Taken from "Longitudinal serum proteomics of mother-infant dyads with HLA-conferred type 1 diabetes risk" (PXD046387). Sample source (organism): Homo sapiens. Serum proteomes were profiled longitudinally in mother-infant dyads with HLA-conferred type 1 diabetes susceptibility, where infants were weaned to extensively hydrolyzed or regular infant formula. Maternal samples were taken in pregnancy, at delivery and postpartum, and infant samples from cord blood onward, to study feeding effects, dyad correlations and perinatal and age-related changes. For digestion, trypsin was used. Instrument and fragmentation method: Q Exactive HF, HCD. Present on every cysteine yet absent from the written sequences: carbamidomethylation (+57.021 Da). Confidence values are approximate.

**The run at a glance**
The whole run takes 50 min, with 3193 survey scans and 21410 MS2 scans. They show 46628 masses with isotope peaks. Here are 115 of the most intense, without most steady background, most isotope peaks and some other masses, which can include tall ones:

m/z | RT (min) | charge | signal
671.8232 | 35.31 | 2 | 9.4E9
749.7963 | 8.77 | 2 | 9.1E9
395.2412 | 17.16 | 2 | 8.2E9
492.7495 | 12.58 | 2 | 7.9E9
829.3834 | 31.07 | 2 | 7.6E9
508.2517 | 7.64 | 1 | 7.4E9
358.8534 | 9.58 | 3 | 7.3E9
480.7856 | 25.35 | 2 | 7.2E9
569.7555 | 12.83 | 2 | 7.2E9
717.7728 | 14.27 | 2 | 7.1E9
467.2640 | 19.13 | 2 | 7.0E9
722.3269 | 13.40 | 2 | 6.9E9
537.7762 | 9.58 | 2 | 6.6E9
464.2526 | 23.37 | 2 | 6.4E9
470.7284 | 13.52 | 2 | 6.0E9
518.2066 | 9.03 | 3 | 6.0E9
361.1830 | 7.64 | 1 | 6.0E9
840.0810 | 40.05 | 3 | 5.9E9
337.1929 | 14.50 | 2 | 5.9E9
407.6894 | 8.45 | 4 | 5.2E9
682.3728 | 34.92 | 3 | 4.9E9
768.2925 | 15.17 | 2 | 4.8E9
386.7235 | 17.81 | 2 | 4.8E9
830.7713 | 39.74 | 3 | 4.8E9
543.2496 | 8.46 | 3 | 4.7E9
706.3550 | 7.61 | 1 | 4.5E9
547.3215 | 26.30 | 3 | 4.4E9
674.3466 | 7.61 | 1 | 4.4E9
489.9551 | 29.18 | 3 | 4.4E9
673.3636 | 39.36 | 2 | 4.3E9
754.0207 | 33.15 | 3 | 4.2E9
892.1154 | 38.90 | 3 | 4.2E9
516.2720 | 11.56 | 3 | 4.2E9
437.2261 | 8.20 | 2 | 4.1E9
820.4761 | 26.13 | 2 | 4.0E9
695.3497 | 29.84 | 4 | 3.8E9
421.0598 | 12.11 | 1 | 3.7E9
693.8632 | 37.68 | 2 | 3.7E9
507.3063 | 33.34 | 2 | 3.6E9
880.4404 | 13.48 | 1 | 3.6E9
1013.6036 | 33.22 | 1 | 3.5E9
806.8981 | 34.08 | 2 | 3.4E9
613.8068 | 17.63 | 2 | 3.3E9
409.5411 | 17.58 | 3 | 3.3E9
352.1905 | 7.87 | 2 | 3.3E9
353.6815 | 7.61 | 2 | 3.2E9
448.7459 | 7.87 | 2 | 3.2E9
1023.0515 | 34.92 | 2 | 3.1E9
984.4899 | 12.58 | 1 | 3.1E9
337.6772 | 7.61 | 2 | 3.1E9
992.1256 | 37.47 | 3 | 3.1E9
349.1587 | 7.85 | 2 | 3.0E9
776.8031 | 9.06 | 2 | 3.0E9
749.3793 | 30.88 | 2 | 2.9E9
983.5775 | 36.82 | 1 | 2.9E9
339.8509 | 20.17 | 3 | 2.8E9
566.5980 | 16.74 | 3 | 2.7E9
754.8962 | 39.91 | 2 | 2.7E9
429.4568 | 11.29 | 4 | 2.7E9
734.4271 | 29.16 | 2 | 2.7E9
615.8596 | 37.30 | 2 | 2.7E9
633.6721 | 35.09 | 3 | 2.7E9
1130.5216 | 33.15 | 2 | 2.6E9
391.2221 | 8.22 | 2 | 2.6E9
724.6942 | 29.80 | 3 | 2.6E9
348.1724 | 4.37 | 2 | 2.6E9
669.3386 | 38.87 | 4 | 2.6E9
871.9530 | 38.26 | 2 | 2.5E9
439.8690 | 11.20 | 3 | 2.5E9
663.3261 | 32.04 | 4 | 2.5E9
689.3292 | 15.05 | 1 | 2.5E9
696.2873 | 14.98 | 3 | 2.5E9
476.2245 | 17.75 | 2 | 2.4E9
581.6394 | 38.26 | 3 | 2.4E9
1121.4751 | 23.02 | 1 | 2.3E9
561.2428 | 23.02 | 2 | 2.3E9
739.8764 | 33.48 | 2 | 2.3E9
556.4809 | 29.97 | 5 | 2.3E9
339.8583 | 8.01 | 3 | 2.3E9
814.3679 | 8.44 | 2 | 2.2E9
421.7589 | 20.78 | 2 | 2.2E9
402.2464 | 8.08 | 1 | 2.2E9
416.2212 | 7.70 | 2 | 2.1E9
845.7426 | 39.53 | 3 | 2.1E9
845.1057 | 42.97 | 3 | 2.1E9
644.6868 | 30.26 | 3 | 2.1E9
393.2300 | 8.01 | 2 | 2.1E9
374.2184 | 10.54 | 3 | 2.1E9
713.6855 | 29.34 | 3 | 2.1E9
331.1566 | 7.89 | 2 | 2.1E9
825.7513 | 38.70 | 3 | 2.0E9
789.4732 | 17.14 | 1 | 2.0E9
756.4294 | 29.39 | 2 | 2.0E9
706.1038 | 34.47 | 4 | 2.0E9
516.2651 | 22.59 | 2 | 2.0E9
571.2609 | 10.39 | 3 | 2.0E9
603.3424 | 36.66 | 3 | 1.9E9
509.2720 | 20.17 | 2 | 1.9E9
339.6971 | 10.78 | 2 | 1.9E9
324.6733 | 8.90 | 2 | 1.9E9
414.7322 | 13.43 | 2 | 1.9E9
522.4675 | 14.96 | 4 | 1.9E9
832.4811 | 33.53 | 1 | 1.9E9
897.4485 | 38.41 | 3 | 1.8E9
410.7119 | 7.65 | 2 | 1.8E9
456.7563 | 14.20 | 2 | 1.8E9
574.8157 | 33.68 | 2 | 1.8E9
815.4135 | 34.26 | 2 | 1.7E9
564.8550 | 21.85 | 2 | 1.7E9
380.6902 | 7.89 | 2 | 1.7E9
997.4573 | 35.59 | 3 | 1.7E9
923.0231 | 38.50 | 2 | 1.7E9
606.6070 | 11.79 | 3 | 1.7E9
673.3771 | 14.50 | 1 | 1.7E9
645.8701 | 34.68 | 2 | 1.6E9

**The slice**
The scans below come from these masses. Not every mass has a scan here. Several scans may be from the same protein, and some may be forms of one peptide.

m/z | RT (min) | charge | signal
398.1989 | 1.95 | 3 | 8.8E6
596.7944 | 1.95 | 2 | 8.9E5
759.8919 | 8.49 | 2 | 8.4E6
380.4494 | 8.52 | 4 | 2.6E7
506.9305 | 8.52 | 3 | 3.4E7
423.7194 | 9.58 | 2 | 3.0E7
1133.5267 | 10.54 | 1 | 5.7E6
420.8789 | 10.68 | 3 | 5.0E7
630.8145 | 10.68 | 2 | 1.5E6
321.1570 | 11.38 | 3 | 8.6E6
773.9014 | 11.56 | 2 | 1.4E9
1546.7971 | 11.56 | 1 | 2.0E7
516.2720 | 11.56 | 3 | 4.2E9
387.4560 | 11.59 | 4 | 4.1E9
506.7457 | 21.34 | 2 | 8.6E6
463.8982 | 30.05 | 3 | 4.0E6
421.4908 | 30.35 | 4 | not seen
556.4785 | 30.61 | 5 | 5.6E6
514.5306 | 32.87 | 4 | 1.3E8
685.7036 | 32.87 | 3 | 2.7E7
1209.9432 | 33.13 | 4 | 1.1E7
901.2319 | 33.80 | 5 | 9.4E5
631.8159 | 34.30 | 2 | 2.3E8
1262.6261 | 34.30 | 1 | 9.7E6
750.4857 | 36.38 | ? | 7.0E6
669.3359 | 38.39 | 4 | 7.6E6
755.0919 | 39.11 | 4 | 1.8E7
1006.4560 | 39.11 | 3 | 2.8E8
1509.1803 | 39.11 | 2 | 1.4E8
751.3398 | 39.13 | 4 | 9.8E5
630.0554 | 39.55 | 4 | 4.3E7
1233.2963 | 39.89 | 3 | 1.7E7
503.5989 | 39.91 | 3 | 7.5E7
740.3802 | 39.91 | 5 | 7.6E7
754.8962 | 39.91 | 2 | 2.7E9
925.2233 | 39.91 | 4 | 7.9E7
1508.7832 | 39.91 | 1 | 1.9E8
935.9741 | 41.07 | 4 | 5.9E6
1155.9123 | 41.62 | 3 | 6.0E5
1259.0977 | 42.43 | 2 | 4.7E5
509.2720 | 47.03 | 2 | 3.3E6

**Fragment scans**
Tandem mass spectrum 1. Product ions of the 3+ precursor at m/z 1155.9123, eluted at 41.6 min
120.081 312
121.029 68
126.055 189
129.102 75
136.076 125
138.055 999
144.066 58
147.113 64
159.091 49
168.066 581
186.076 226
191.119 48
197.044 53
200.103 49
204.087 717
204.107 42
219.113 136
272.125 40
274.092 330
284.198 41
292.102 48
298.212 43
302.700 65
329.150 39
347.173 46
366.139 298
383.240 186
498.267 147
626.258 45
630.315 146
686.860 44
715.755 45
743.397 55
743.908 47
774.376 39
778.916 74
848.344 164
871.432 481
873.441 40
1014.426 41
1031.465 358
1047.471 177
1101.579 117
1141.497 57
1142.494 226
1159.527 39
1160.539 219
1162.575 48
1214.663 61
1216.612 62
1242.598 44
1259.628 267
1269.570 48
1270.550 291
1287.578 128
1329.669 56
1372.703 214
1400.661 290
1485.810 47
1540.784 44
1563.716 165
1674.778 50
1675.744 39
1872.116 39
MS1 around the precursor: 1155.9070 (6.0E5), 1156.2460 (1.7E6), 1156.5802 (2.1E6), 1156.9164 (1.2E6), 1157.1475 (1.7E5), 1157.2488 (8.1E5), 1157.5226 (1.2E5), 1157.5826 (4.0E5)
Putative IDs:
1. (carb)-DLGEENFKALVLIAFAQYLQQCPFEDHVK (very low, 35%)
Protein: Albumin (ALB, P02768), if the peptide is right
Peaks accounted for: imm F 120.081; y1-H2O+ 129.102; imm Y 136.076; y1+ 147.113; internal AF-CO 191.119; internal AQ 200.103; internal AF 219.113; b2+ 272.125; internal ALV 284.198; internal LIA 298.212; b3+ 329.150; internal FAQ 347.173; y3+ 383.240; y4+ 498.267; internal PFEDH 626.258; b11++ 630.315; b12++ 686.860; b13++ 743.397; y6+ 774.376; b14++ 778.916; b7+ 848.344; y7+ 871.432; y8-NH3+ 1014.426; y8+ 1031.465; b9+ 1047.471; y9-H2O+ 1141.497; y9-NH3+ 1142.494; y9+ 1159.527; b10+ 1160.539; b11-NH3+ 1242.598; b11+ 1259.628; y10-H2O+ 1269.570; y10-NH3+ 1270.550; y10+ 1287.578; b12+ 1372.703; y11+ 1400.661; b13+ 1485.810; y12+ 1563.716; y13-NH3+ 1674.778

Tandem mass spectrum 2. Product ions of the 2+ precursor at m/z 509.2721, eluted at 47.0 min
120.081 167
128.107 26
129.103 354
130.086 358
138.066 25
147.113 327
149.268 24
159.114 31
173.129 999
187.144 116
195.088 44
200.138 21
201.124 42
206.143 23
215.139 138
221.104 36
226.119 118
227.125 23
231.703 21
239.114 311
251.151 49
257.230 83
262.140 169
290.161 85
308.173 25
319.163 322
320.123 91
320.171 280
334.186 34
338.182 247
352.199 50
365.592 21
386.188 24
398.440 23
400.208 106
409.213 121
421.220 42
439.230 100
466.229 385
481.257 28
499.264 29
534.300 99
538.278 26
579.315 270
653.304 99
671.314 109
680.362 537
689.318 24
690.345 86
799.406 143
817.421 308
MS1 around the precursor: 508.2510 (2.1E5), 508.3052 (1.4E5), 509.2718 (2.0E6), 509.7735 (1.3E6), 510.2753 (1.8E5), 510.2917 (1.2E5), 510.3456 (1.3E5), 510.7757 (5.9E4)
Putative IDs:
1. SLHTLFGDK (high, 99%)
Protein: Albumin (ALB, P02768)
Peaks accounted for: imm F 120.081; y1-H2O+ 129.103; y1-NH3+ 130.086; y1+ 147.113; a2+ 173.129; internal TL-CO 187.144; b2+ 201.124; internal TL 215.139; internal HT-H2O 221.104; internal HT 239.114; internal LH 251.151; y2+ 262.140; y5++ 290.161; y3+ 319.163; internal FGD 320.123; b3-H2O+ 320.171; internal LHT-H2O 334.186; b3+ 338.182; internal LHT 352.199; y7-H2O++ 400.208; y7++ 409.213; b4-H2O+ 421.220; b4+ 439.230; y4+ 466.229; internal HTLF 499.264; b5-H2O+ 534.300; y5+ 579.315; y6+ 680.362; y7-H2O+ 799.406; y7+ 817.421

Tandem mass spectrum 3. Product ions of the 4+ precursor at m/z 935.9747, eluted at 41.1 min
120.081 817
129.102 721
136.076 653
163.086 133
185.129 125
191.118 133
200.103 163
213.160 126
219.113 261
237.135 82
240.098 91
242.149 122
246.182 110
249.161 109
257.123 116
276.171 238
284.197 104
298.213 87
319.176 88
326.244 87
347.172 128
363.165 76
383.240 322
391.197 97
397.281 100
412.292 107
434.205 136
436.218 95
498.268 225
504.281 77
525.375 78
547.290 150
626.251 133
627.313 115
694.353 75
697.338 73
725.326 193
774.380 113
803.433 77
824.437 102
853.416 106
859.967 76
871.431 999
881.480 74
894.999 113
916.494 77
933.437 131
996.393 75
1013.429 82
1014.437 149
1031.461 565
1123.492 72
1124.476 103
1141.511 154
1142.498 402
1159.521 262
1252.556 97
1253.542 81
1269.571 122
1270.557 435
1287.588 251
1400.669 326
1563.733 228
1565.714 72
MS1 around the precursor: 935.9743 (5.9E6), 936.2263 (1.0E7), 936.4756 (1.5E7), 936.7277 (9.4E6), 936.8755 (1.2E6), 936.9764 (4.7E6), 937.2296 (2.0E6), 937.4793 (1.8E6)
Putative IDs:
1. (carb)-FKDLGEENFKALVLIAFAQYLQQCPFEDHVK (low, 55%)
2. FK(carb)DLGEENFKALVLIAFAQYLQQCPFEDHVK (very low, 10%)
3. FKDLGEENFK(carb)ALVLIAFAQYLQQCPFEDHVK (very low, 10%)
These differ only in where the modification sits.
Protein: Albumin (ALB, P02768), if the peptide is right
Peaks accounted for, taking the likeliest candidate: imm F 120.081; y1-H2O+ 129.102; imm Y 136.076; a1+ 163.086; internal AL 185.129; internal AF-CO 191.118; internal AQ 200.103; internal LV 213.160; internal AF 219.113; internal HV 237.135; internal LQ 242.149; y2+ 246.182; internal QQ 257.123; internal FK 276.171; internal ALV 284.197; internal LIA 298.213; b2+ 319.176; internal LVL 326.244; internal FAQ 347.172; internal AQY 363.165; y3+ 383.240; internal ALVL 397.281; internal KALV 412.292; b3+ 434.205; y7++ 436.218; y4+ 498.268; b4+ 547.290; y5+ 627.313; internal PFEDHV 725.326; y6+ 774.380; b14++ 824.437; y7-H2O+ 853.416; y7+ 871.431; b16++ 916.494; y8-NH3+ 1014.437; y8+ 1031.461; b9+ 1123.492; y9-H2O+ 1141.511; y9-NH3+ 1142.498; y9+ 1159.521; y10-H2O+ 1269.571; y10-NH3+ 1270.557; y10+ 1287.588; y11+ 1400.669; y12+ 1563.733

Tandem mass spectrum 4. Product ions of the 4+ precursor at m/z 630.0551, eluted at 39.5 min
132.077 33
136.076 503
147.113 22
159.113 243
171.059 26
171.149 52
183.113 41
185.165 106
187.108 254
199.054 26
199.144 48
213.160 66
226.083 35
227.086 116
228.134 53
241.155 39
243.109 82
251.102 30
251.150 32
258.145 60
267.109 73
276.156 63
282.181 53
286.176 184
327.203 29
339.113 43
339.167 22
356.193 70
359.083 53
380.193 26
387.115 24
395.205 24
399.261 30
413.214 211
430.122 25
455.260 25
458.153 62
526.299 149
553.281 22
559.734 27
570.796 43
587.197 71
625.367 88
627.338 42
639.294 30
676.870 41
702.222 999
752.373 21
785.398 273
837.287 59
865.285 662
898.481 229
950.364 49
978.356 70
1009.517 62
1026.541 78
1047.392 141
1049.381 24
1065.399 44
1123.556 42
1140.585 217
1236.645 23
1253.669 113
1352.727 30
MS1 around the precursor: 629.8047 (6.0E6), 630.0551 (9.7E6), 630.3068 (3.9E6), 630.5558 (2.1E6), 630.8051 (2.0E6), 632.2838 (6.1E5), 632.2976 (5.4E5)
Putative IDs: not identified

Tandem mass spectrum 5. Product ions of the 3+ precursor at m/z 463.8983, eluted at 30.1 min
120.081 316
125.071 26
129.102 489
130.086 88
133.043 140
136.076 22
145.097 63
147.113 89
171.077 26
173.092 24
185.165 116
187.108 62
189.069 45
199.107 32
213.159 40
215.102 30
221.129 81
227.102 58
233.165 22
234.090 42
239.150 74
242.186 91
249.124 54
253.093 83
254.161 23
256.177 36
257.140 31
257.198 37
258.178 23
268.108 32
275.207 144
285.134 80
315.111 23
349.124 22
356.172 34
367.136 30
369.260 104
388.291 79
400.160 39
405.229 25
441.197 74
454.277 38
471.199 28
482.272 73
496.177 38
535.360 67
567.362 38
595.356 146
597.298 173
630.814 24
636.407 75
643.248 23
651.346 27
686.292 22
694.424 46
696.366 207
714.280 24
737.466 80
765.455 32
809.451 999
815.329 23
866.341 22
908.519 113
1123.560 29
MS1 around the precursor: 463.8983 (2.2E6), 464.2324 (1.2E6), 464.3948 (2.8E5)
Putative IDs:
1. LVRPEVDVMCTA (high, 98%)
Protein: Albumin (ALB, P02768)
Peaks accounted for: imm C(cam) 133.043; y2-H2O+ 173.092; a2+ 185.165; b2+ 213.159; b3+ 369.260; b7++ 405.229; internal PEVD 441.197; internal VRPE 482.272; a5+ 567.362; b5+ 595.356; b6+ 694.424; b7+ 809.451; b8+ 908.519

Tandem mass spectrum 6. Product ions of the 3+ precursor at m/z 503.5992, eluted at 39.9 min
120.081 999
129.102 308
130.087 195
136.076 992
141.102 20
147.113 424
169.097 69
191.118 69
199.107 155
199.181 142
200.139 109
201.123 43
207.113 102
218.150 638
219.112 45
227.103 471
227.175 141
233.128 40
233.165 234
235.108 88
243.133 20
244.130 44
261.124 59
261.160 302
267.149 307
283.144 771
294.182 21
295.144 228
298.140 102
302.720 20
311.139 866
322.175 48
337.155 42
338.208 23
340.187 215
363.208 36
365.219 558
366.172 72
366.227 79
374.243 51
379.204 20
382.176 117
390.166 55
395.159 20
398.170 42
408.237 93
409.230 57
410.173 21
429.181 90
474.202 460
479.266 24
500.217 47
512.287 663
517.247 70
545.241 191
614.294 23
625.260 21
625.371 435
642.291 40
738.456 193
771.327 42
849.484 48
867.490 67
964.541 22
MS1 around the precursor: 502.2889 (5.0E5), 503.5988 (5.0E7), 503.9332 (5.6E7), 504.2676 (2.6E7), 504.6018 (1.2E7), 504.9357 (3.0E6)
Putative IDs:
1. YFYAPELLFFAK (high, 99%)
Protein: Albumin (ALB, P02768)
Peaks accounted for: imm F 120.081; y1-H2O+ 129.102; y1-NH3+ 130.087; imm Y 136.076; internal AP-CO 141.102; y1+ 147.113; internal AP 169.097; internal FA-CO 191.118; internal PE-CO 199.107; internal LL-CO 199.181; y2-H2O+ 200.139; y2-NH3+ 201.123; internal YA-CO 207.113; y2+ 218.150; internal FA 219.112; internal PE 227.103; internal LL 227.175; internal LF-CO 233.165; internal YA 235.108; internal EL 243.133; internal LF 261.160; internal FF-CO 267.149; a2+ 283.144; internal FF 295.144; internal APE 298.140; b2+ 311.139; internal PEL-H2O 322.175; internal PEL 340.187; y3+ 365.219; internal LLF 374.243; internal FYA 382.176; b3+ 474.202; internal LFFA 479.266; y4+ 512.287; a4+ 517.247; b4+ 545.241; a5+ 614.294; y5+ 625.371; b5+ 642.291; y6+ 738.456; y7-H2O+ 849.484; y7+ 867.490

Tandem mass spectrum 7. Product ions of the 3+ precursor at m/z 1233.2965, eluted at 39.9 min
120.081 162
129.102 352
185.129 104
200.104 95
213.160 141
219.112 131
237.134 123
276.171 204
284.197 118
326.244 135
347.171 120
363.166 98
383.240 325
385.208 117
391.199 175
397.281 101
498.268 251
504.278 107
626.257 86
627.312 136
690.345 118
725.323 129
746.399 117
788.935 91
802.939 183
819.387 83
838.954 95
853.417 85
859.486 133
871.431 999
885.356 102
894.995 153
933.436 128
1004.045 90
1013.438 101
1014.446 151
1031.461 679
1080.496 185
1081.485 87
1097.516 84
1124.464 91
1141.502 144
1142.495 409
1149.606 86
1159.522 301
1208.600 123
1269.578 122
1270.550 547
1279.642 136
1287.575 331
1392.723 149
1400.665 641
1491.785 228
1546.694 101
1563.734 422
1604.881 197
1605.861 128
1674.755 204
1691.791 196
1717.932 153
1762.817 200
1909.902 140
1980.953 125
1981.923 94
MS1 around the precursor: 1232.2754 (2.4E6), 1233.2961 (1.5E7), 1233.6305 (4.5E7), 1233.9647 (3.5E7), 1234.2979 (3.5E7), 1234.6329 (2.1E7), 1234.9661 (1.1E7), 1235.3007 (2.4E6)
Putative IDs:
1. FKDLGEENFKALVLIAFAQYLQQCPFEDHVK (high, 99%)
Protein: Albumin (ALB, P02768)
Peaks accounted for: imm F 120.081; y1-H2O+ 129.102; internal AL 185.129; internal AQ 200.104; internal LV 213.160; internal AF 219.112; internal HV 237.134; b2+ 276.171; internal ALV 284.197; internal LVL 326.244; internal FAQ 347.171; internal AQY 363.166; y3+ 383.240; b3+ 391.199; internal ALVL 397.281; y4+ 498.268; b4+ 504.278; internal PFEDH 626.257; y5+ 627.312; b6+ 690.345; internal PFEDHV 725.323; b13++ 746.399; b14++ 802.939; b7+ 819.387; y7-H2O+ 853.417; b15++ 859.486; y7+ 871.431; b16++ 894.995; b8+ 933.436; b18++ 1004.045; y8-H2O+ 1013.438; y8-NH3+ 1014.446; y8+ 1031.461; b9+ 1080.496; y9-H2O+ 1141.502; y9-NH3+ 1142.495; b20++ 1149.606; y9+ 1159.522; b10+ 1208.600; y10-H2O+ 1269.578; y10-NH3+ 1270.550; b11+ 1279.642; y10+ 1287.575; b12+ 1392.723; y11+ 1400.665; b13+ 1491.785; y12-NH3+ 1546.694; y12+ 1563.734; b14+ 1604.881; y13-NH3+ 1674.755; y13+ 1691.791; b15+ 1717.932; y14+ 1762.817; y15+ 1909.902; y16+ 1980.953

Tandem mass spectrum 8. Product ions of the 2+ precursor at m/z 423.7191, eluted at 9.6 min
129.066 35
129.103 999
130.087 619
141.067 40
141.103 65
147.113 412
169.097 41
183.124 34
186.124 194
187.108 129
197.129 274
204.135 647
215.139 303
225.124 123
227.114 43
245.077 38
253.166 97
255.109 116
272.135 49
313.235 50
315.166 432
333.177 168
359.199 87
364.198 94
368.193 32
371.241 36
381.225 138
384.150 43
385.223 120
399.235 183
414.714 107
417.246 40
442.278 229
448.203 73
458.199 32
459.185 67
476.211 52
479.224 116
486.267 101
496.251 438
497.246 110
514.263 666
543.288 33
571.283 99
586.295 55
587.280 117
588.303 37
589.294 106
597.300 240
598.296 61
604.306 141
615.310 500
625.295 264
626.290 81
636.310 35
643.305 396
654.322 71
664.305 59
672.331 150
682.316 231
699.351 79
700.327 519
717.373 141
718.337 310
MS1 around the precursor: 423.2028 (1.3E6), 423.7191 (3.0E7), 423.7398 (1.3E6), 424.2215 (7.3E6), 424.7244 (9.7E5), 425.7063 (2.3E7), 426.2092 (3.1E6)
Putative IDs:
1. ELRDEGK (high, 99%)
Protein: Albumin (ALB, P02768)
Peaks accounted for: y1-H2O+ 129.103; y1-NH3+ 130.087; y1+ 147.113; y2-H2O+ 186.124; y2-NH3+ 187.108; y2+ 204.135; a2+ 215.139; b2-H2O+ 225.124; internal DE 245.077; internal RD 272.135; y3-H2O+ 315.166; y3+ 333.177; y6++ 359.199; a3+ 371.241; b3-H2O+ 381.225; internal LRD 385.223; b3+ 399.235; p-H2O++ 414.714; y4+ 448.203; internal RDEG 458.199; a4+ 486.267; b4-H2O+ 496.251; b4+ 514.263; y5-H2O+ 586.295; y5-NH3+ 587.280; y5+ 604.306; a5+ 615.310; b5-H2O+ 625.295; b5+ 643.305; a6+ 672.331; b6-H2O+ 682.316; b6+ 700.327

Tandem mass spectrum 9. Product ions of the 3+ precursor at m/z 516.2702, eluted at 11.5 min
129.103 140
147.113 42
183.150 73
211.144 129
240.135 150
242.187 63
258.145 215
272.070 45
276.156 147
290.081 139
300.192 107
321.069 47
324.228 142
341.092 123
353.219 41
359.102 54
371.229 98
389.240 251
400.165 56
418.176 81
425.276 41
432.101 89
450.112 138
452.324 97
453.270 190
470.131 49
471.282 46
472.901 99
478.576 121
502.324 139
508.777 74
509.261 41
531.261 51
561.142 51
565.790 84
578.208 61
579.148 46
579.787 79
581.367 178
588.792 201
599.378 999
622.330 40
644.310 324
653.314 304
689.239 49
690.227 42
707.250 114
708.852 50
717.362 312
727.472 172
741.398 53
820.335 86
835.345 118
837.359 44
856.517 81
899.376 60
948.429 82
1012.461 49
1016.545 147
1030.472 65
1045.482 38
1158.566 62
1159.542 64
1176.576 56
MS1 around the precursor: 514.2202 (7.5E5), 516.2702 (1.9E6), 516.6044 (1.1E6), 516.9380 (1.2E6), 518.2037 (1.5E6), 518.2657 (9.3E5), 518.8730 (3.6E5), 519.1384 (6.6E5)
Putative IDs:
1. LKECCEKPLLEK (high, 99%)
Protein: Albumin (ALB, P02768)
Peaks accounted for: y1-H2O+ 129.103; y1+ 147.113; internal PL-CO 183.150; internal PL 211.144; b2+ 242.187; y2-H2O+ 258.145; internal EC-H2O 272.070; y2+ 276.156; internal EC 290.081; y5++ 300.192; internal CC 321.069; internal PLL 324.228; b3-H2O+ 353.219; b3+ 371.229; y3+ 389.240; internal KEC-H2O 400.165; internal KEC 418.176; internal ECC-H2O 432.101; internal ECC 450.112; internal KPLL 452.324; internal PLLE 453.270; y11+++ 478.576; y4+ 502.324; y8++ 508.777; b4+ 531.261; internal KECC 578.208; b9++ 579.787; y5-H2O+ 581.367; y9++ 588.792; y5+ 599.378; y10-H2O++ 644.310; y10++ 653.314; y11-NH3++ 708.852; y11++ 717.362; y6+ 727.472; b6+ 820.335; y7+ 856.517; b7+ 948.429; y8+ 1016.545; b8+ 1045.482; b9+ 1158.566; y9-NH3+ 1159.542; y9+ 1176.576

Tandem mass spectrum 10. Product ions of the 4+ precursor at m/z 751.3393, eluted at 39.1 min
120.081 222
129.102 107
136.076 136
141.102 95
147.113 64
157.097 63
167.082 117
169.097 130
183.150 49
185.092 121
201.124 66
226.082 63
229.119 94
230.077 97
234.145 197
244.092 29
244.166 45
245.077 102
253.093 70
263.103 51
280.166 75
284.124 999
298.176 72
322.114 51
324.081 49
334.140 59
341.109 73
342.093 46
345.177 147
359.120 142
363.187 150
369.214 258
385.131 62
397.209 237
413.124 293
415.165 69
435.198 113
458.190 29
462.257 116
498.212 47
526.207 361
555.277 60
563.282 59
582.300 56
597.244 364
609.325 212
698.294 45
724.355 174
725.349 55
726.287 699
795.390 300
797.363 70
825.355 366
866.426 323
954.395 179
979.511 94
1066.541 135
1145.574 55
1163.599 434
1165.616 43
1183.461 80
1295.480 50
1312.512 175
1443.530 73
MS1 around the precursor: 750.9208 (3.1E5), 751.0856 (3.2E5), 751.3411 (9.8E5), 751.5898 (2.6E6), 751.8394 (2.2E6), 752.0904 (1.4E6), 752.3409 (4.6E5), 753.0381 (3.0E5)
Putative IDs:
1. (fo)-SHCIAEVENDEMPADLPSLAADFVESK (medium, 80%)
2. S(fo)HCIAEVENDEMPADLPSLAADFVESK (very low, 5%)
These differ only in where the modification sits.
Protein: Albumin (ALB, P02768)
Peaks accounted for, taking the likeliest candidate: imm F 120.081; y1-H2O+ 129.102; internal PA-CO 141.102; y1+ 147.113; internal PS-CO 157.097; internal PS-H2O 167.082; internal PA 169.097; internal PS 185.092; internal SL 201.124; internal EN-H2O 226.082; internal EV 229.119; internal ND 230.077; y2+ 234.145; internal EN 244.092; internal DE 245.077; b2+ 253.093; internal DF 263.103; internal LPS-H2O 280.166; internal PAD 284.124; internal LPS 298.176; internal ADF 334.140; internal END-H2O 341.109; y3-H2O+ 345.177; internal END 359.120; y3+ 363.187; internal PSLA 369.214; a3+ 385.131; internal PADL 397.209; b3+ 413.124; internal MPAD 415.165; internal VEND 458.190; y4+ 462.257; a4+ 498.212; b4+ 526.207; internal PSLAAD 555.277; y11++ 582.300; b5+ 597.244; y5+ 609.325; a6+ 698.294; y6+ 724.355; b6+ 726.287; y7+ 795.390; a7+ 797.363; b7+ 825.355; y8+ 866.426; b8+ 954.395; y9+ 979.511; y10+ 1066.541; y11-H2O+ 1145.574; y11+ 1163.599; b10+ 1183.461; b11-NH3+ 1295.480; b11+ 1312.512

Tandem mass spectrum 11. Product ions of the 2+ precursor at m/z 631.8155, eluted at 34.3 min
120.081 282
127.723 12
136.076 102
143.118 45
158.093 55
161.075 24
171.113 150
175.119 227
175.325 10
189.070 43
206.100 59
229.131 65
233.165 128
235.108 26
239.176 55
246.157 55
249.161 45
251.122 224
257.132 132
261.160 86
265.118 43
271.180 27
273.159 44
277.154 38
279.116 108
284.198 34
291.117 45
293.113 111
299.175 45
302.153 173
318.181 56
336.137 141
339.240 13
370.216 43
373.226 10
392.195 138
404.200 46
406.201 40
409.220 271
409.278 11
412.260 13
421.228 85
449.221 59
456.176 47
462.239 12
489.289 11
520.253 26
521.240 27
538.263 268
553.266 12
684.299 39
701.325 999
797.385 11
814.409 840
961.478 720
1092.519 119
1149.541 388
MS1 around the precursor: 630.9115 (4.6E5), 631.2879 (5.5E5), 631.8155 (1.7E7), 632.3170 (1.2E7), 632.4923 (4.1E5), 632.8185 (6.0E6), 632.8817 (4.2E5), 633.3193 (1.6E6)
Putative IDs:
1. LGMFLYEYAR (high, 99%)
Protein: Albumin (ALB, P02768)
Peaks accounted for: imm F 120.081; imm Y 136.076; a2+ 143.118; y1-NH3+ 158.093; internal GM-CO 161.075; b2+ 171.113; y1+ 175.119; internal GM 189.070; y2-NH3+ 229.131; internal FL-CO 233.165; internal YA 235.108; y2+ 246.157; internal LY-CO 249.161; internal MF-CO 251.122; internal FL 261.160; internal YE-CO 265.118; internal LY 277.154; internal MF 279.116; internal YE 293.113; b3+ 302.153; internal GMF 336.137; y3-NH3+ 392.195; internal LYE 406.201; y3+ 409.220; a4+ 421.228; b4+ 449.221; internal YEY 456.176; y4-H2O+ 520.253; y4-NH3+ 521.240; y4+ 538.263; internal FLYE 553.266; y5-NH3+ 684.299; y5+ 701.325; y6-NH3+ 797.385; y6+ 814.409; y7+ 961.478; y8+ 1092.519; y9+ 1149.541

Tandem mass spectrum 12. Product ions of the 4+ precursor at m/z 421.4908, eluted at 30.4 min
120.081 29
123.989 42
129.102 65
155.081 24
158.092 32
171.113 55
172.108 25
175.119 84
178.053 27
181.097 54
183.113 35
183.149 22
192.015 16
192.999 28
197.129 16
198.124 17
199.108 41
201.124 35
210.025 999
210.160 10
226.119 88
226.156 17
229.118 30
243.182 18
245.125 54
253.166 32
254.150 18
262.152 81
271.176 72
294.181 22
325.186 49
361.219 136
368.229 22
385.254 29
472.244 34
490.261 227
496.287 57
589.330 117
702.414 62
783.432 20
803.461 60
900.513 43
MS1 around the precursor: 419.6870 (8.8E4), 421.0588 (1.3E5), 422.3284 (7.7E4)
Putative IDs:
1. (carb)-KVPQVSTPTLVEVSR (fairly high, 90%)
Protein: Albumin (ALB, P02768)
Peaks accounted for: y1-NH3+ 158.092; internal TP-CO 171.113; b1+ 172.108; y1+ 175.119; internal TP-H2O 181.097; internal VP 197.129; internal PQ-CO 198.124; internal TP 199.108; internal VE-CO 201.124; internal PQ 226.119; internal VE 229.118; a2+ 243.182; y2-NH3+ 245.125; b2-H2O+ 253.166; b2-NH3+ 254.150; y2+ 262.152; b2+ 271.176; internal VPQ 325.186; y3+ 361.219; b3+ 368.229; y4+ 490.261; b4+ 496.287; y5+ 589.330; y6+ 702.414; b7+ 783.432; y7+ 803.461; y8+ 900.513

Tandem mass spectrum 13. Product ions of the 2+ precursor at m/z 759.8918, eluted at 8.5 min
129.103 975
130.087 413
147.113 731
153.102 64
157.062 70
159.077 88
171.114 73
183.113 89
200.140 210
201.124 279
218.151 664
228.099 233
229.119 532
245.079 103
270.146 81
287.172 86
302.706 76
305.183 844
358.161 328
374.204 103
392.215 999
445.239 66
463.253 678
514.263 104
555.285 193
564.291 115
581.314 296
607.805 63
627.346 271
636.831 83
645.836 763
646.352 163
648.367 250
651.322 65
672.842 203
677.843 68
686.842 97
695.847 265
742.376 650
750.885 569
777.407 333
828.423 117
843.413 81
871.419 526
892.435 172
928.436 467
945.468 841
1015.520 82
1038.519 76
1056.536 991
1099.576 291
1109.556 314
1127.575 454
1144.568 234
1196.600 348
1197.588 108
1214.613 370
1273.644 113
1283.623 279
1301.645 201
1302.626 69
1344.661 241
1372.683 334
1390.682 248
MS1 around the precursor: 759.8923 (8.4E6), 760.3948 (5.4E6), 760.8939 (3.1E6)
Putative IDs:
1. LDELRDEGKASSAK (high, 99%)
Protein: Albumin (ALB, P02768)
Peaks accounted for: y1-H2O+ 129.103; y1-NH3+ 130.087; y1+ 147.113; internal AS 159.077; y2-H2O+ 200.140; a2+ 201.124; y2+ 218.151; b2+ 229.119; internal DE 245.079; y3-H2O+ 287.172; y3+ 305.183; b3+ 358.161; y4-H2O+ 374.204; y4+ 392.215; y5-H2O+ 445.239; y5+ 463.253; internal DELR 514.263; b10-H2O++ 555.285; b10++ 564.291; y11++ 581.314; b11++ 607.805; b5+ 627.346; y12-H2O++ 636.831; y12++ 645.836; y7+ 648.367; b12++ 651.322; b13-H2O++ 677.843; b13++ 686.842; b6+ 742.376; p-H2O++ 750.885; y8+ 777.407; b7+ 871.419; y9+ 892.435; b8+ 928.436; b9-H2O+ 1038.519; b9+ 1056.536; a10+ 1099.576; b10-H2O+ 1109.556; b10+ 1127.575; b11-H2O+ 1196.600; b11-NH3+ 1197.588; b11+ 1214.613; y12-NH3+ 1273.644; b12-H2O+ 1283.623; b12+ 1301.645; b13+ 1372.683

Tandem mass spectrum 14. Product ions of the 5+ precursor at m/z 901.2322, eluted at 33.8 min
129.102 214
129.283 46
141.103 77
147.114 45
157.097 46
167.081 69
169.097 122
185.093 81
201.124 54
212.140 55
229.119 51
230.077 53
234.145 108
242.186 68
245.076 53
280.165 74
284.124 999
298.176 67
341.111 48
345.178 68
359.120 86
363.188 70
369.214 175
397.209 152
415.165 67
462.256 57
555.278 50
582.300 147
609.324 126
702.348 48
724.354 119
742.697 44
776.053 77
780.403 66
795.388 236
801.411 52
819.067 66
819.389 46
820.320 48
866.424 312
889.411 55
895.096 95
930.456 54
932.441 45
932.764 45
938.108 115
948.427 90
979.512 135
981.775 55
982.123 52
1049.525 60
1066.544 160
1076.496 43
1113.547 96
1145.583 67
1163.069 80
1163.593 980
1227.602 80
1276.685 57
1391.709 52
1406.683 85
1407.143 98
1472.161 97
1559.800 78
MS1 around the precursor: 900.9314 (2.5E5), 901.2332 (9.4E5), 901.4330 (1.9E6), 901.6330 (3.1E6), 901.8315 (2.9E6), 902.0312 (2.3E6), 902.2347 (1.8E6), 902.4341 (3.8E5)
Relative to scan 9, the neutral mass is about 2955.34 Da heavier. The peaks in common include scan 9's b2+, b6+, b7+ and y1+.
Putative IDs:
1. LKECCEKPLLEKSHCIAEVENDEMPADLPSLAADFVESK (high, 99%)
Protein: Albumin (ALB, P02768)
Peaks accounted for: y1-H2O+ 129.102; internal PA-CO 141.103; y1+ 147.114; internal PS-CO 157.097; internal PS-H2O 167.081; internal PA 169.097; internal PS 185.093; internal SL 201.124; internal EV 229.119; internal ND 230.077; y2+ 234.145; b2+ 242.186; internal DE 245.076; internal LPS-H2O 280.165; internal PAD 284.124; internal LPS 298.176; internal END-H2O 341.111; y3-H2O+ 345.178; internal END 359.120; y3+ 363.188; internal PSLA 369.214; internal PADL 397.209; internal MPAD 415.165; y4+ 462.256; internal PSLAAD 555.278; y11++ 582.300; y5+ 609.324; y6+ 724.354; b18+++ 742.697; y15++ 780.403; y7+ 795.388; b6+ 820.320; y8+ 866.424; b22+++ 895.096; b23+++ 938.108; b7+ 948.427; y9+ 979.512; b24+++ 981.775; y10-NH3+ 1049.525; y10+ 1066.544; b18++ 1113.547; y11-H2O+ 1145.583; b19++ 1163.069; y11+ 1163.593; b20++ 1227.602; y12+ 1276.685; y13+ 1391.709; b24++ 1472.161; y15+ 1559.800

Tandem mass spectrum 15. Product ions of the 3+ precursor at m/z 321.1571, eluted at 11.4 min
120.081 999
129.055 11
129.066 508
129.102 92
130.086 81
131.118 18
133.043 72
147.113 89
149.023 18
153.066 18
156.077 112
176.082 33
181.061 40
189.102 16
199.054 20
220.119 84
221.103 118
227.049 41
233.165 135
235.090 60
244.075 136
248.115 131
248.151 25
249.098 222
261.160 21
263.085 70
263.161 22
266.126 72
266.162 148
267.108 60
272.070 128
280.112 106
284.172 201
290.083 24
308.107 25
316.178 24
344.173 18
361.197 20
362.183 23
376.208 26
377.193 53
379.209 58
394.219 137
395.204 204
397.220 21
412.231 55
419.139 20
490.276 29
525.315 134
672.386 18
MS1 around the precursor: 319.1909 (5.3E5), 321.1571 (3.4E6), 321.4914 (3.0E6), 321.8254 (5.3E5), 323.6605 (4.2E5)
Putative IDs:
1. ECFLQHK (high, 99%)
Protein: Albumin (ALB, P02768)
Peaks accounted for: imm F 120.081; y1-H2O+ 129.102; y1-NH3+ 130.086; imm C(cam) 133.043; y1+ 147.113; internal FL-CO 233.165; internal FL 261.160; y4++ 263.161; internal QH 266.126; y2-H2O+ 266.162; b2-H2O+ 272.070; internal CF-CO 280.112; y2+ 284.172; b2+ 290.083; internal CF 308.107; internal LQH 379.209; y3-H2O+ 394.219; y3-NH3+ 395.204; y3+ 412.231; b3-H2O+ 419.139; y4+ 525.315; y5+ 672.386

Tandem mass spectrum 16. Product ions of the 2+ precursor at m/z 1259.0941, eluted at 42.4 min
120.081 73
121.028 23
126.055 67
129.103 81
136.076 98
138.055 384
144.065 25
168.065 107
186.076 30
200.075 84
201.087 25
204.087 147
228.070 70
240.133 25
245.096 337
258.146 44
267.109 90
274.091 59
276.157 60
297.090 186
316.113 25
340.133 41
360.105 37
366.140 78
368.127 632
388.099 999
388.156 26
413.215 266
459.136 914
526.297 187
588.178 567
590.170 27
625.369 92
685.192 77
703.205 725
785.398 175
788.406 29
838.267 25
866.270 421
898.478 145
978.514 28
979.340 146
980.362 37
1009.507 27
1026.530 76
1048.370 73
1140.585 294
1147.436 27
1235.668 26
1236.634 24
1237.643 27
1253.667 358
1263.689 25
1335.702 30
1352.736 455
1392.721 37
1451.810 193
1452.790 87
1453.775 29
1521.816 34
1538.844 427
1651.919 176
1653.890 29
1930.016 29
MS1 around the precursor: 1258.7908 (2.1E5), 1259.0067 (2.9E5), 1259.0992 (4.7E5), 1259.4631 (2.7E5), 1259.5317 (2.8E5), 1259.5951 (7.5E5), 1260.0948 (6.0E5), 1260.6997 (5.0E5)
Putative IDs: no reliable match

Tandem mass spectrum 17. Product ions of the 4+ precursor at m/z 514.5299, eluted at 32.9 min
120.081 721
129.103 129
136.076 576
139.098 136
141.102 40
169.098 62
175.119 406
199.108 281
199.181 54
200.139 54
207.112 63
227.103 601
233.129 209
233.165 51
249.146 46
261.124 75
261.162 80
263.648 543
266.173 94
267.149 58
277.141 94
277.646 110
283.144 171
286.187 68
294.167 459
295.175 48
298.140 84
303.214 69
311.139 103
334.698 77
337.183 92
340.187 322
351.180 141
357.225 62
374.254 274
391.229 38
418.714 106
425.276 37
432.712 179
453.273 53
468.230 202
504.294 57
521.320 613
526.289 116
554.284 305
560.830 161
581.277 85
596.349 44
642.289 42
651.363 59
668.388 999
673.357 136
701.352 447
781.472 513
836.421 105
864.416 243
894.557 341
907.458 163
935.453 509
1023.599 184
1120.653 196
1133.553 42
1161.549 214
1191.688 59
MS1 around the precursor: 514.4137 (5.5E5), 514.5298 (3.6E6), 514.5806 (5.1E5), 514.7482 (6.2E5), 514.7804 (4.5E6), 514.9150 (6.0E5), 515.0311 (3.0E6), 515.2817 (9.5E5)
Putative IDs:
1. RHPYFYAPELLFFAKR (high, 99%)
Protein: Albumin (ALB, P02768)
Peaks accounted for: imm F 120.081; imm Y 136.076; internal AP-CO 141.102; internal AP 169.098; y1+ 175.119; internal PE-CO 199.108; internal AK 200.139; internal PE 227.103; internal PY-CO 233.129; internal PY 261.124; y4++ 261.162; a2+ 266.173; b2-NH3+ 277.141; b4++ 277.646; internal YF-CO 283.144; y2-NH3+ 286.187; b2+ 294.167; internal APE 298.140; y2+ 303.214; internal YF 311.139; y5++ 334.698; internal PEL 340.187; b5++ 351.180; y3-NH3+ 357.225; y3+ 374.254; b6++ 432.712; internal PELL 453.273; b7++ 468.230; y4-NH3+ 504.294; y4+ 521.320; a4+ 526.289; b4+ 554.284; y9++ 560.830; b9++ 581.277; y10++ 596.349; internal PYFYA 642.289; y5-NH3+ 651.363; y5+ 668.388; a5+ 673.357; b5+ 701.352; y6+ 781.472; a6+ 836.421; b6+ 864.416; y7+ 894.557; a7+ 907.458; b7+ 935.453; y8+ 1023.599; y9+ 1120.653; a9+ 1133.553; b9+ 1161.549; y10+ 1191.688

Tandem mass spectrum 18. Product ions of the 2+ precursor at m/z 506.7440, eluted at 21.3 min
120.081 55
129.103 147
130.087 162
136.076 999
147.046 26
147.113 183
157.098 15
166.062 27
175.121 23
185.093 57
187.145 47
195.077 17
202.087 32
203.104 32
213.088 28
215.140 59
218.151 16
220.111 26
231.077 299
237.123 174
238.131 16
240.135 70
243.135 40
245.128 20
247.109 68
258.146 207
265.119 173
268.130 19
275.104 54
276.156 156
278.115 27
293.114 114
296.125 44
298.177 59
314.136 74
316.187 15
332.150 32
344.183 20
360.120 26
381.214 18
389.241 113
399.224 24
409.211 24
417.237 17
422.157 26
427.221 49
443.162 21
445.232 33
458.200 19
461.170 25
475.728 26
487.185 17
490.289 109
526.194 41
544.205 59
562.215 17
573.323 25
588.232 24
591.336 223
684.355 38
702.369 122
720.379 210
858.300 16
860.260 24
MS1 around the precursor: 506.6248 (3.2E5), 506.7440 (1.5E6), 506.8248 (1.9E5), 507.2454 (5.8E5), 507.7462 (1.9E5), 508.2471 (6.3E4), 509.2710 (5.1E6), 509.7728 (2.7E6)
Putative IDs:
1. (fo)-TYETTLEK (medium, 75%)
2. T(fo)YETTLEK (very low, 10%)
These differ only in where the modification sits.
Protein: Albumin (ALB, P02768)
Peaks accounted for, taking the likeliest candidate: y1-H2O+ 129.103; y1-NH3+ 130.087; imm Y 136.076; y1+ 147.113; internal TT-H2O 185.093; internal TL-CO 187.145; internal TT 203.104; internal TL 215.140; internal LE 243.135; y2-H2O+ 258.146; a2+ 265.119; b2-H2O+ 275.104; y2+ 276.156; b2+ 293.114; internal TTL-H2O 298.177; internal TTL 316.187; internal TLE 344.183; y3+ 389.241; b3+ 422.157; internal ETTL 445.232; y4+ 490.289; y5-H2O+ 573.323; y5+ 591.336; y6-H2O+ 702.369; y6+ 720.379

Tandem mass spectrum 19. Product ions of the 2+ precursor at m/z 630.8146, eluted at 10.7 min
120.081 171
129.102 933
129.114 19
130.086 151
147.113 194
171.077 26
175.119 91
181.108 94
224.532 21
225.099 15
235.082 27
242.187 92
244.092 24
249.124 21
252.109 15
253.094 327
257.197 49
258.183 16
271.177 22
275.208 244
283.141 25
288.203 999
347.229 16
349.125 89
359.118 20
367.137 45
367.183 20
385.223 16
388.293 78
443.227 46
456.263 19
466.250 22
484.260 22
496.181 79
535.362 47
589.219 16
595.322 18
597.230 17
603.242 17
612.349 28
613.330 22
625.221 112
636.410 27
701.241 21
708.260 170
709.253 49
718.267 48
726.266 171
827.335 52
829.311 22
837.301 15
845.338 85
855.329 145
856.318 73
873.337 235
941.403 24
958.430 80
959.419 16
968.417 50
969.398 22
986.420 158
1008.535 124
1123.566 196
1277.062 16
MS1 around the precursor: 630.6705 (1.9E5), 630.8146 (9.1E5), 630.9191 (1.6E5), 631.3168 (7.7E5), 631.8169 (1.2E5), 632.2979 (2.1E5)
Putative IDs:
1. HDNEETFLKK (high, 99%)
Protein: Albumin (ALB, P02768)
Peaks accounted for: imm F 120.081; y1-H2O+ 129.102; y1-NH3+ 130.086; y1+ 147.113; a2+ 225.099; b2-H2O+ 235.082; internal LK 242.187; internal NE 244.092; internal TF 249.124; b2+ 253.094; y2-H2O+ 257.197; y2-NH3+ 258.183; y2+ 275.208; b3-H2O+ 349.125; internal DNE 359.118; b3+ 367.137; y3+ 388.293; b4+ 496.181; y4+ 535.362; a5+ 597.230; b5+ 625.221; y5+ 636.410; b6-H2O+ 708.260; b6+ 726.266; a7+ 845.338; b7-H2O+ 855.329; b7-NH3+ 856.318; b7+ 873.337; a8+ 958.430; b8-H2O+ 968.417; b8-NH3+ 969.398; b8+ 986.420; y8+ 1008.535; y9+ 1123.566

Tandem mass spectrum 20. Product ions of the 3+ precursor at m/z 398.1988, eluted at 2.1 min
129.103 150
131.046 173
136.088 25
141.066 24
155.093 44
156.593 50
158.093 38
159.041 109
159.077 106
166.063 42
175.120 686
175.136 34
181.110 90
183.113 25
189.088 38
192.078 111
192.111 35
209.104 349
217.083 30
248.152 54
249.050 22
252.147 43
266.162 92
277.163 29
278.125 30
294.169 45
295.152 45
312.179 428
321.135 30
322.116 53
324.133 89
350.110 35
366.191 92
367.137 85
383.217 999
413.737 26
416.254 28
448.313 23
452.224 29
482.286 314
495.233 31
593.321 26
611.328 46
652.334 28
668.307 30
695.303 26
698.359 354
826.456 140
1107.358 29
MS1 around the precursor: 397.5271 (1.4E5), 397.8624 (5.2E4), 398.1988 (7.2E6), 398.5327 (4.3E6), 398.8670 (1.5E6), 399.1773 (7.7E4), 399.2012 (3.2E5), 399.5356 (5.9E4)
Putative IDs:
1. (carb)-DAHKSEVAHR (fairly high, 90%)
Protein: Albumin (ALB, P02768)
Peaks accounted for: a1+ 131.046; y2++ 156.593; y1-NH3+ 158.093; b1+ 159.041; y1+ 175.120; internal AH-CO 181.110; internal SE-CO 189.088; y3++ 192.111; internal AH 209.104; internal SE 217.083; internal HK 266.162; y2-H2O+ 294.169; y2-NH3+ 295.152; y2+ 312.179; y3-NH3+ 366.191; b3+ 367.137; y3+ 383.217; y4+ 482.286; b4+ 495.233; y5-H2O+ 593.321; y5+ 611.328; y6+ 698.359; y7+ 826.456

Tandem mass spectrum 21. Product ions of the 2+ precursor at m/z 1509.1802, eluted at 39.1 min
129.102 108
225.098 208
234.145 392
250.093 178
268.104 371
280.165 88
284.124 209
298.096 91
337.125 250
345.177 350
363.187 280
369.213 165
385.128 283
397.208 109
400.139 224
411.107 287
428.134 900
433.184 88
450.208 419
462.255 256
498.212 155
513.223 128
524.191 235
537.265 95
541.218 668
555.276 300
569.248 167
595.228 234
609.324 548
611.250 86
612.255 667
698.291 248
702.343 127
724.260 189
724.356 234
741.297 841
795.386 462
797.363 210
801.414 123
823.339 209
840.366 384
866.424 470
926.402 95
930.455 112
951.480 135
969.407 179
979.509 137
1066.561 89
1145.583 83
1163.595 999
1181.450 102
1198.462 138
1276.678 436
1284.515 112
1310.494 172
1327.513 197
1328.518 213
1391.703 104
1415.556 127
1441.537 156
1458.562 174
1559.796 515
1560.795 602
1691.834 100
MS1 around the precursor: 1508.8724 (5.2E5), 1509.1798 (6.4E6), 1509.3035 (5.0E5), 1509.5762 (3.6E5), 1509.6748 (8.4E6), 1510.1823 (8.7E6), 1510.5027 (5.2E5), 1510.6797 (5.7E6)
Compared with scan 14, the neutral mass is about 1484.78 Da lighter. The peaks in common include that scan's y6+, y7+, y8+, y9+, y11+, y12+, y13+ and y15+.
Putative IDs:
1. (carb)-SHCIAEVENDEMPADLPSLAADFVESK (fairly high, 90%)
Protein: Albumin (ALB, P02768)
Peaks accounted for: y1-H2O+ 129.102; y2+ 234.145; b2-H2O+ 250.093; b2+ 268.104; internal PAD 284.124; internal HC 298.096; y3-H2O+ 345.177; y3+ 363.187; internal PSLA 369.213; internal PADL 397.208; a3+ 400.139; b3+ 428.134; y4+ 462.255; a4+ 513.223; b4+ 541.218; internal PSLAAD 555.276; y5+ 609.324; b5+ 612.255; y6+ 724.356; b6+ 741.297; y7+ 795.386; b7+ 840.366; y8+ 866.424; b8+ 969.407; y9+ 979.509; y11-H2O+ 1145.583; y11+ 1163.595; b10-NH3+ 1181.450; y12+ 1276.678; b11-NH3+ 1310.494; b11+ 1327.513; b11+ 13C 1328.518; y13+ 1391.703; b12-NH3+ 1441.537; b12+ 1458.562; y15+ 1559.796; y15+ 13C 1560.795

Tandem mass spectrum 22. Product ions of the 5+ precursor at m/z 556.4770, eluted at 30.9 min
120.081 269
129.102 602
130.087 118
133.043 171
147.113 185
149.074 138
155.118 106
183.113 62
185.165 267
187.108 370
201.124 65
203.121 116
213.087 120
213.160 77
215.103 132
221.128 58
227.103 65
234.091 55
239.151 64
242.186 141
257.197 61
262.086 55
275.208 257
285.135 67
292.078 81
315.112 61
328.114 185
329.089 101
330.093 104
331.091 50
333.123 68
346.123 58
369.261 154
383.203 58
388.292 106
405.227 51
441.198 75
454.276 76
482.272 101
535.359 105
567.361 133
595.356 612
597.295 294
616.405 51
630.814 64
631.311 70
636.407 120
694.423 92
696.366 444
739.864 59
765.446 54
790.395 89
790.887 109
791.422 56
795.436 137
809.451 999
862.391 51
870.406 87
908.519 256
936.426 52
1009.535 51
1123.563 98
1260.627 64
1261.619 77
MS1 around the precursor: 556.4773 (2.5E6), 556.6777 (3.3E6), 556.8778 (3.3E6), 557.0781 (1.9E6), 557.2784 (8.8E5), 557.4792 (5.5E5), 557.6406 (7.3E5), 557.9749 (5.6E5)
Against scan 5, the neutral mass is about 1388.68 Da heavier. The peaks in common include scan 5's b2+, b3+, b5+, b6+, b7+, b7++ and b8+.
Putative IDs:
1. LVRPEVDVMCTAFHDNEETFLKK (high, 99%)
Protein: Albumin (ALB, P02768)
Peaks accounted for: imm F 120.081; y1-H2O+ 129.102; y1-NH3+ 130.087; imm C(cam) 133.043; y1+ 147.113; a2+ 185.165; internal VD-CO 187.108; b2+ 213.160; internal VD 215.103; internal PE 227.103; internal CT-CO 234.091; internal LK 242.186; y2-H2O+ 257.197; internal CT 262.086; y2+ 275.208; internal FH 285.135; internal MC 292.078; internal CTA-H2O 315.112; internal CTA 333.123; b3+ 369.261; internal RPE 383.203; y3+ 388.292; b7++ 405.227; internal PEVD 441.198; internal VRPE 482.272; y4+ 535.359; a5+ 567.361; b5+ 595.356; y10++ 630.814; y10++ 13C 631.311; y5+ 636.407; b6+ 694.423; y12++ 739.864; y6+ 765.446; y13++ 790.395; b7+ 809.451; y14++ 870.406; b8+ 908.519; y9+ 1123.563; y10+ 1260.627; y10+ 13C 1261.619

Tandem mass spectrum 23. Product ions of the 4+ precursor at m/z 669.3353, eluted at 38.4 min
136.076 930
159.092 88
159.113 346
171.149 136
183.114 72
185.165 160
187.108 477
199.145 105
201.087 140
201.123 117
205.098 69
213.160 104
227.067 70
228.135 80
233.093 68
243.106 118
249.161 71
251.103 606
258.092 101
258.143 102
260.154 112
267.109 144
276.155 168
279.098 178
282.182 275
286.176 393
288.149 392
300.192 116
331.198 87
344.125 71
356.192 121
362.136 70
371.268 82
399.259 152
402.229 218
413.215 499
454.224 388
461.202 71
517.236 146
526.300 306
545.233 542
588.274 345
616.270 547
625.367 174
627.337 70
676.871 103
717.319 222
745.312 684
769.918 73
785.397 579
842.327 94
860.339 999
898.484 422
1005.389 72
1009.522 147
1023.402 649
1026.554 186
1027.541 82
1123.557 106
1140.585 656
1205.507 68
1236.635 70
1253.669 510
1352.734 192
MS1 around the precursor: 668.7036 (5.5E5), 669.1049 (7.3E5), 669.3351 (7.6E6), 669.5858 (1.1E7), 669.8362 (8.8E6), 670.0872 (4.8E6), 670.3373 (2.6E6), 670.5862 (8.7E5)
Putative IDs:
1. RMPCAEDYLSVVLNQLCVLHEK (high, 99%)
Protein: Albumin (ALB, P02768)
Peaks accounted for: imm Y 136.076; internal SV-CO 159.113; internal VV-CO 171.149; internal LS-H2O 183.114; internal VL-CO 185.165; internal SV 187.108; internal VV 199.145; internal AE 201.087; internal LS 201.123; internal VL 213.160; internal LN 228.135; internal DY-CO 251.103; internal PC 258.092; y2-H2O+ 258.143; a2+ 260.154; internal HE 267.109; y2+ 276.155; internal DY 279.098; internal LSV-H2O 282.182; internal SVV 286.176; b2+ 288.149; internal LSV 300.192; internal LNQ 356.192; internal LSVV 399.259; y3+ 413.215; a4+ 517.236; y4+ 526.300; b4+ 545.233; a5+ 588.274; b5+ 616.270; y5+ 625.367; y10++ 627.337; y11++ 676.871; a6+ 717.319; b6+ 745.312; y13++ 769.918; y6+ 785.397; b7-H2O+ 842.327; b7+ 860.339; y7+ 898.484; b8-H2O+ 1005.389; y8-NH3+ 1009.522; b8+ 1023.402; y9-NH3+ 1123.557; y9+ 1140.585; b10-H2O+ 1205.507; y10-NH3+ 1236.635; y10+ 1253.669; y11+ 1352.734

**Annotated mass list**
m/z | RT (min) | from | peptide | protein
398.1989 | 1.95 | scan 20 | (carb)-DAHKSEVAHR | ALB
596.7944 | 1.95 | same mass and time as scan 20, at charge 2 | (carb)-DAHKSEVAHR | ALB
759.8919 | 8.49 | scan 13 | LDELRDEGKASSAK | ALB
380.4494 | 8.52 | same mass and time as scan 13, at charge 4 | LDELRDEGKASSAK | ALB
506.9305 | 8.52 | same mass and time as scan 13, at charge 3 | LDELRDEGKASSAK | ALB
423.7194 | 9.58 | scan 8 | ELRDEGK | ALB
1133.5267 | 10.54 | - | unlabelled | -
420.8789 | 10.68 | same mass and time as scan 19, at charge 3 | HDNEETFLKK | ALB
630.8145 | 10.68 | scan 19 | HDNEETFLKK | ALB
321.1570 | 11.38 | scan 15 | ECFLQHK | ALB
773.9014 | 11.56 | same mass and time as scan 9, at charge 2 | LKECCEKPLLEK | ALB
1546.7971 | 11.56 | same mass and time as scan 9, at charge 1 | LKECCEKPLLEK | ALB
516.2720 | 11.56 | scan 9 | LKECCEKPLLEK | ALB
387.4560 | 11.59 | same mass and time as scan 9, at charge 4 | LKECCEKPLLEK | ALB
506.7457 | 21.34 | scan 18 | (fo)-TYETTLEK (site uncertain) | ALB
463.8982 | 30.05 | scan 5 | LVRPEVDVMCTA | ALB
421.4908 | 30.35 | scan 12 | (carb)-KVPQVSTPTLVEVSR | ALB
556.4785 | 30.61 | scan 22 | LVRPEVDVMCTAFHDNEETFLKK | ALB
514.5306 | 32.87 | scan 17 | RHPYFYAPELLFFAKR | ALB
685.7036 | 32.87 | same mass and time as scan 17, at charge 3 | RHPYFYAPELLFFAKR | ALB
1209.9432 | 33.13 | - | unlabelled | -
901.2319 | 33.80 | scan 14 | LKECCEKPLLEKSHCIAEVENDEMPADLPSLAADFVESK | ALB
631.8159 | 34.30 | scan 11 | LGMFLYEYAR | ALB
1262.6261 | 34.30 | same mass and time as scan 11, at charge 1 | LGMFLYEYAR | ALB
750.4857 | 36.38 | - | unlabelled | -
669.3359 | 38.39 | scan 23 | RMPCAEDYLSVVLNQLCVLHEK | ALB
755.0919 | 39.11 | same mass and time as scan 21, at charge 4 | (carb)-SHCIAEVENDEMPADLPSLAADFVESK | ALB
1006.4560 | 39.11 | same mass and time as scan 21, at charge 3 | (carb)-SHCIAEVENDEMPADLPSLAADFVESK | ALB
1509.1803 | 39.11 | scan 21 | (carb)-SHCIAEVENDEMPADLPSLAADFVESK | ALB
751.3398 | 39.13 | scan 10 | (fo)-SHCIAEVENDEMPADLPSLAADFVESK (site uncertain) | ALB
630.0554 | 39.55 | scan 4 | unlabelled | -
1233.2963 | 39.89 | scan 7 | FKDLGEENFKALVLIAFAQYLQQCPFEDHVK | ALB
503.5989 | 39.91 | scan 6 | YFYAPELLFFAK | ALB
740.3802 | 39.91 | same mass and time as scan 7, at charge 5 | FKDLGEENFKALVLIAFAQYLQQCPFEDHVK | ALB
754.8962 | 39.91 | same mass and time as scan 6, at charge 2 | YFYAPELLFFAK | ALB
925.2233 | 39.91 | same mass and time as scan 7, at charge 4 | FKDLGEENFKALVLIAFAQYLQQCPFEDHVK | ALB
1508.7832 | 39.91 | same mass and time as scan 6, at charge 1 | YFYAPELLFFAK | ALB
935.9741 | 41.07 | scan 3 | (carb)-FKDLGEENFKALVLIAFAQYLQQCPFEDHVK (uncertain) | ALB, if the peptide is right
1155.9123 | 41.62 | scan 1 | (carb)-DLGEENFKALVLIAFAQYLQQCPFEDHVK (only a guess) | ALB, if the peptide is right
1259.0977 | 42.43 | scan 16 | unlabelled | -
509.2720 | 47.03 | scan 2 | SLHTLFGDK | ALB

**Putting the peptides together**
- Scans 2, 5, 6, 7, 8, 9, 10, 11, 12, 13, 14, 15, 17, 18, 19, 20, 21, 22 and 23: 18 peptides of Albumin (ALB, P02768). These scans cover residues 25-65, 89-97, 124-130, 139-161, 169-184, 206-219, 299-337, 351-360, 376-383, 438-452 and 469-490 of its 609 residues. Scans 1 and 3 may belong here too.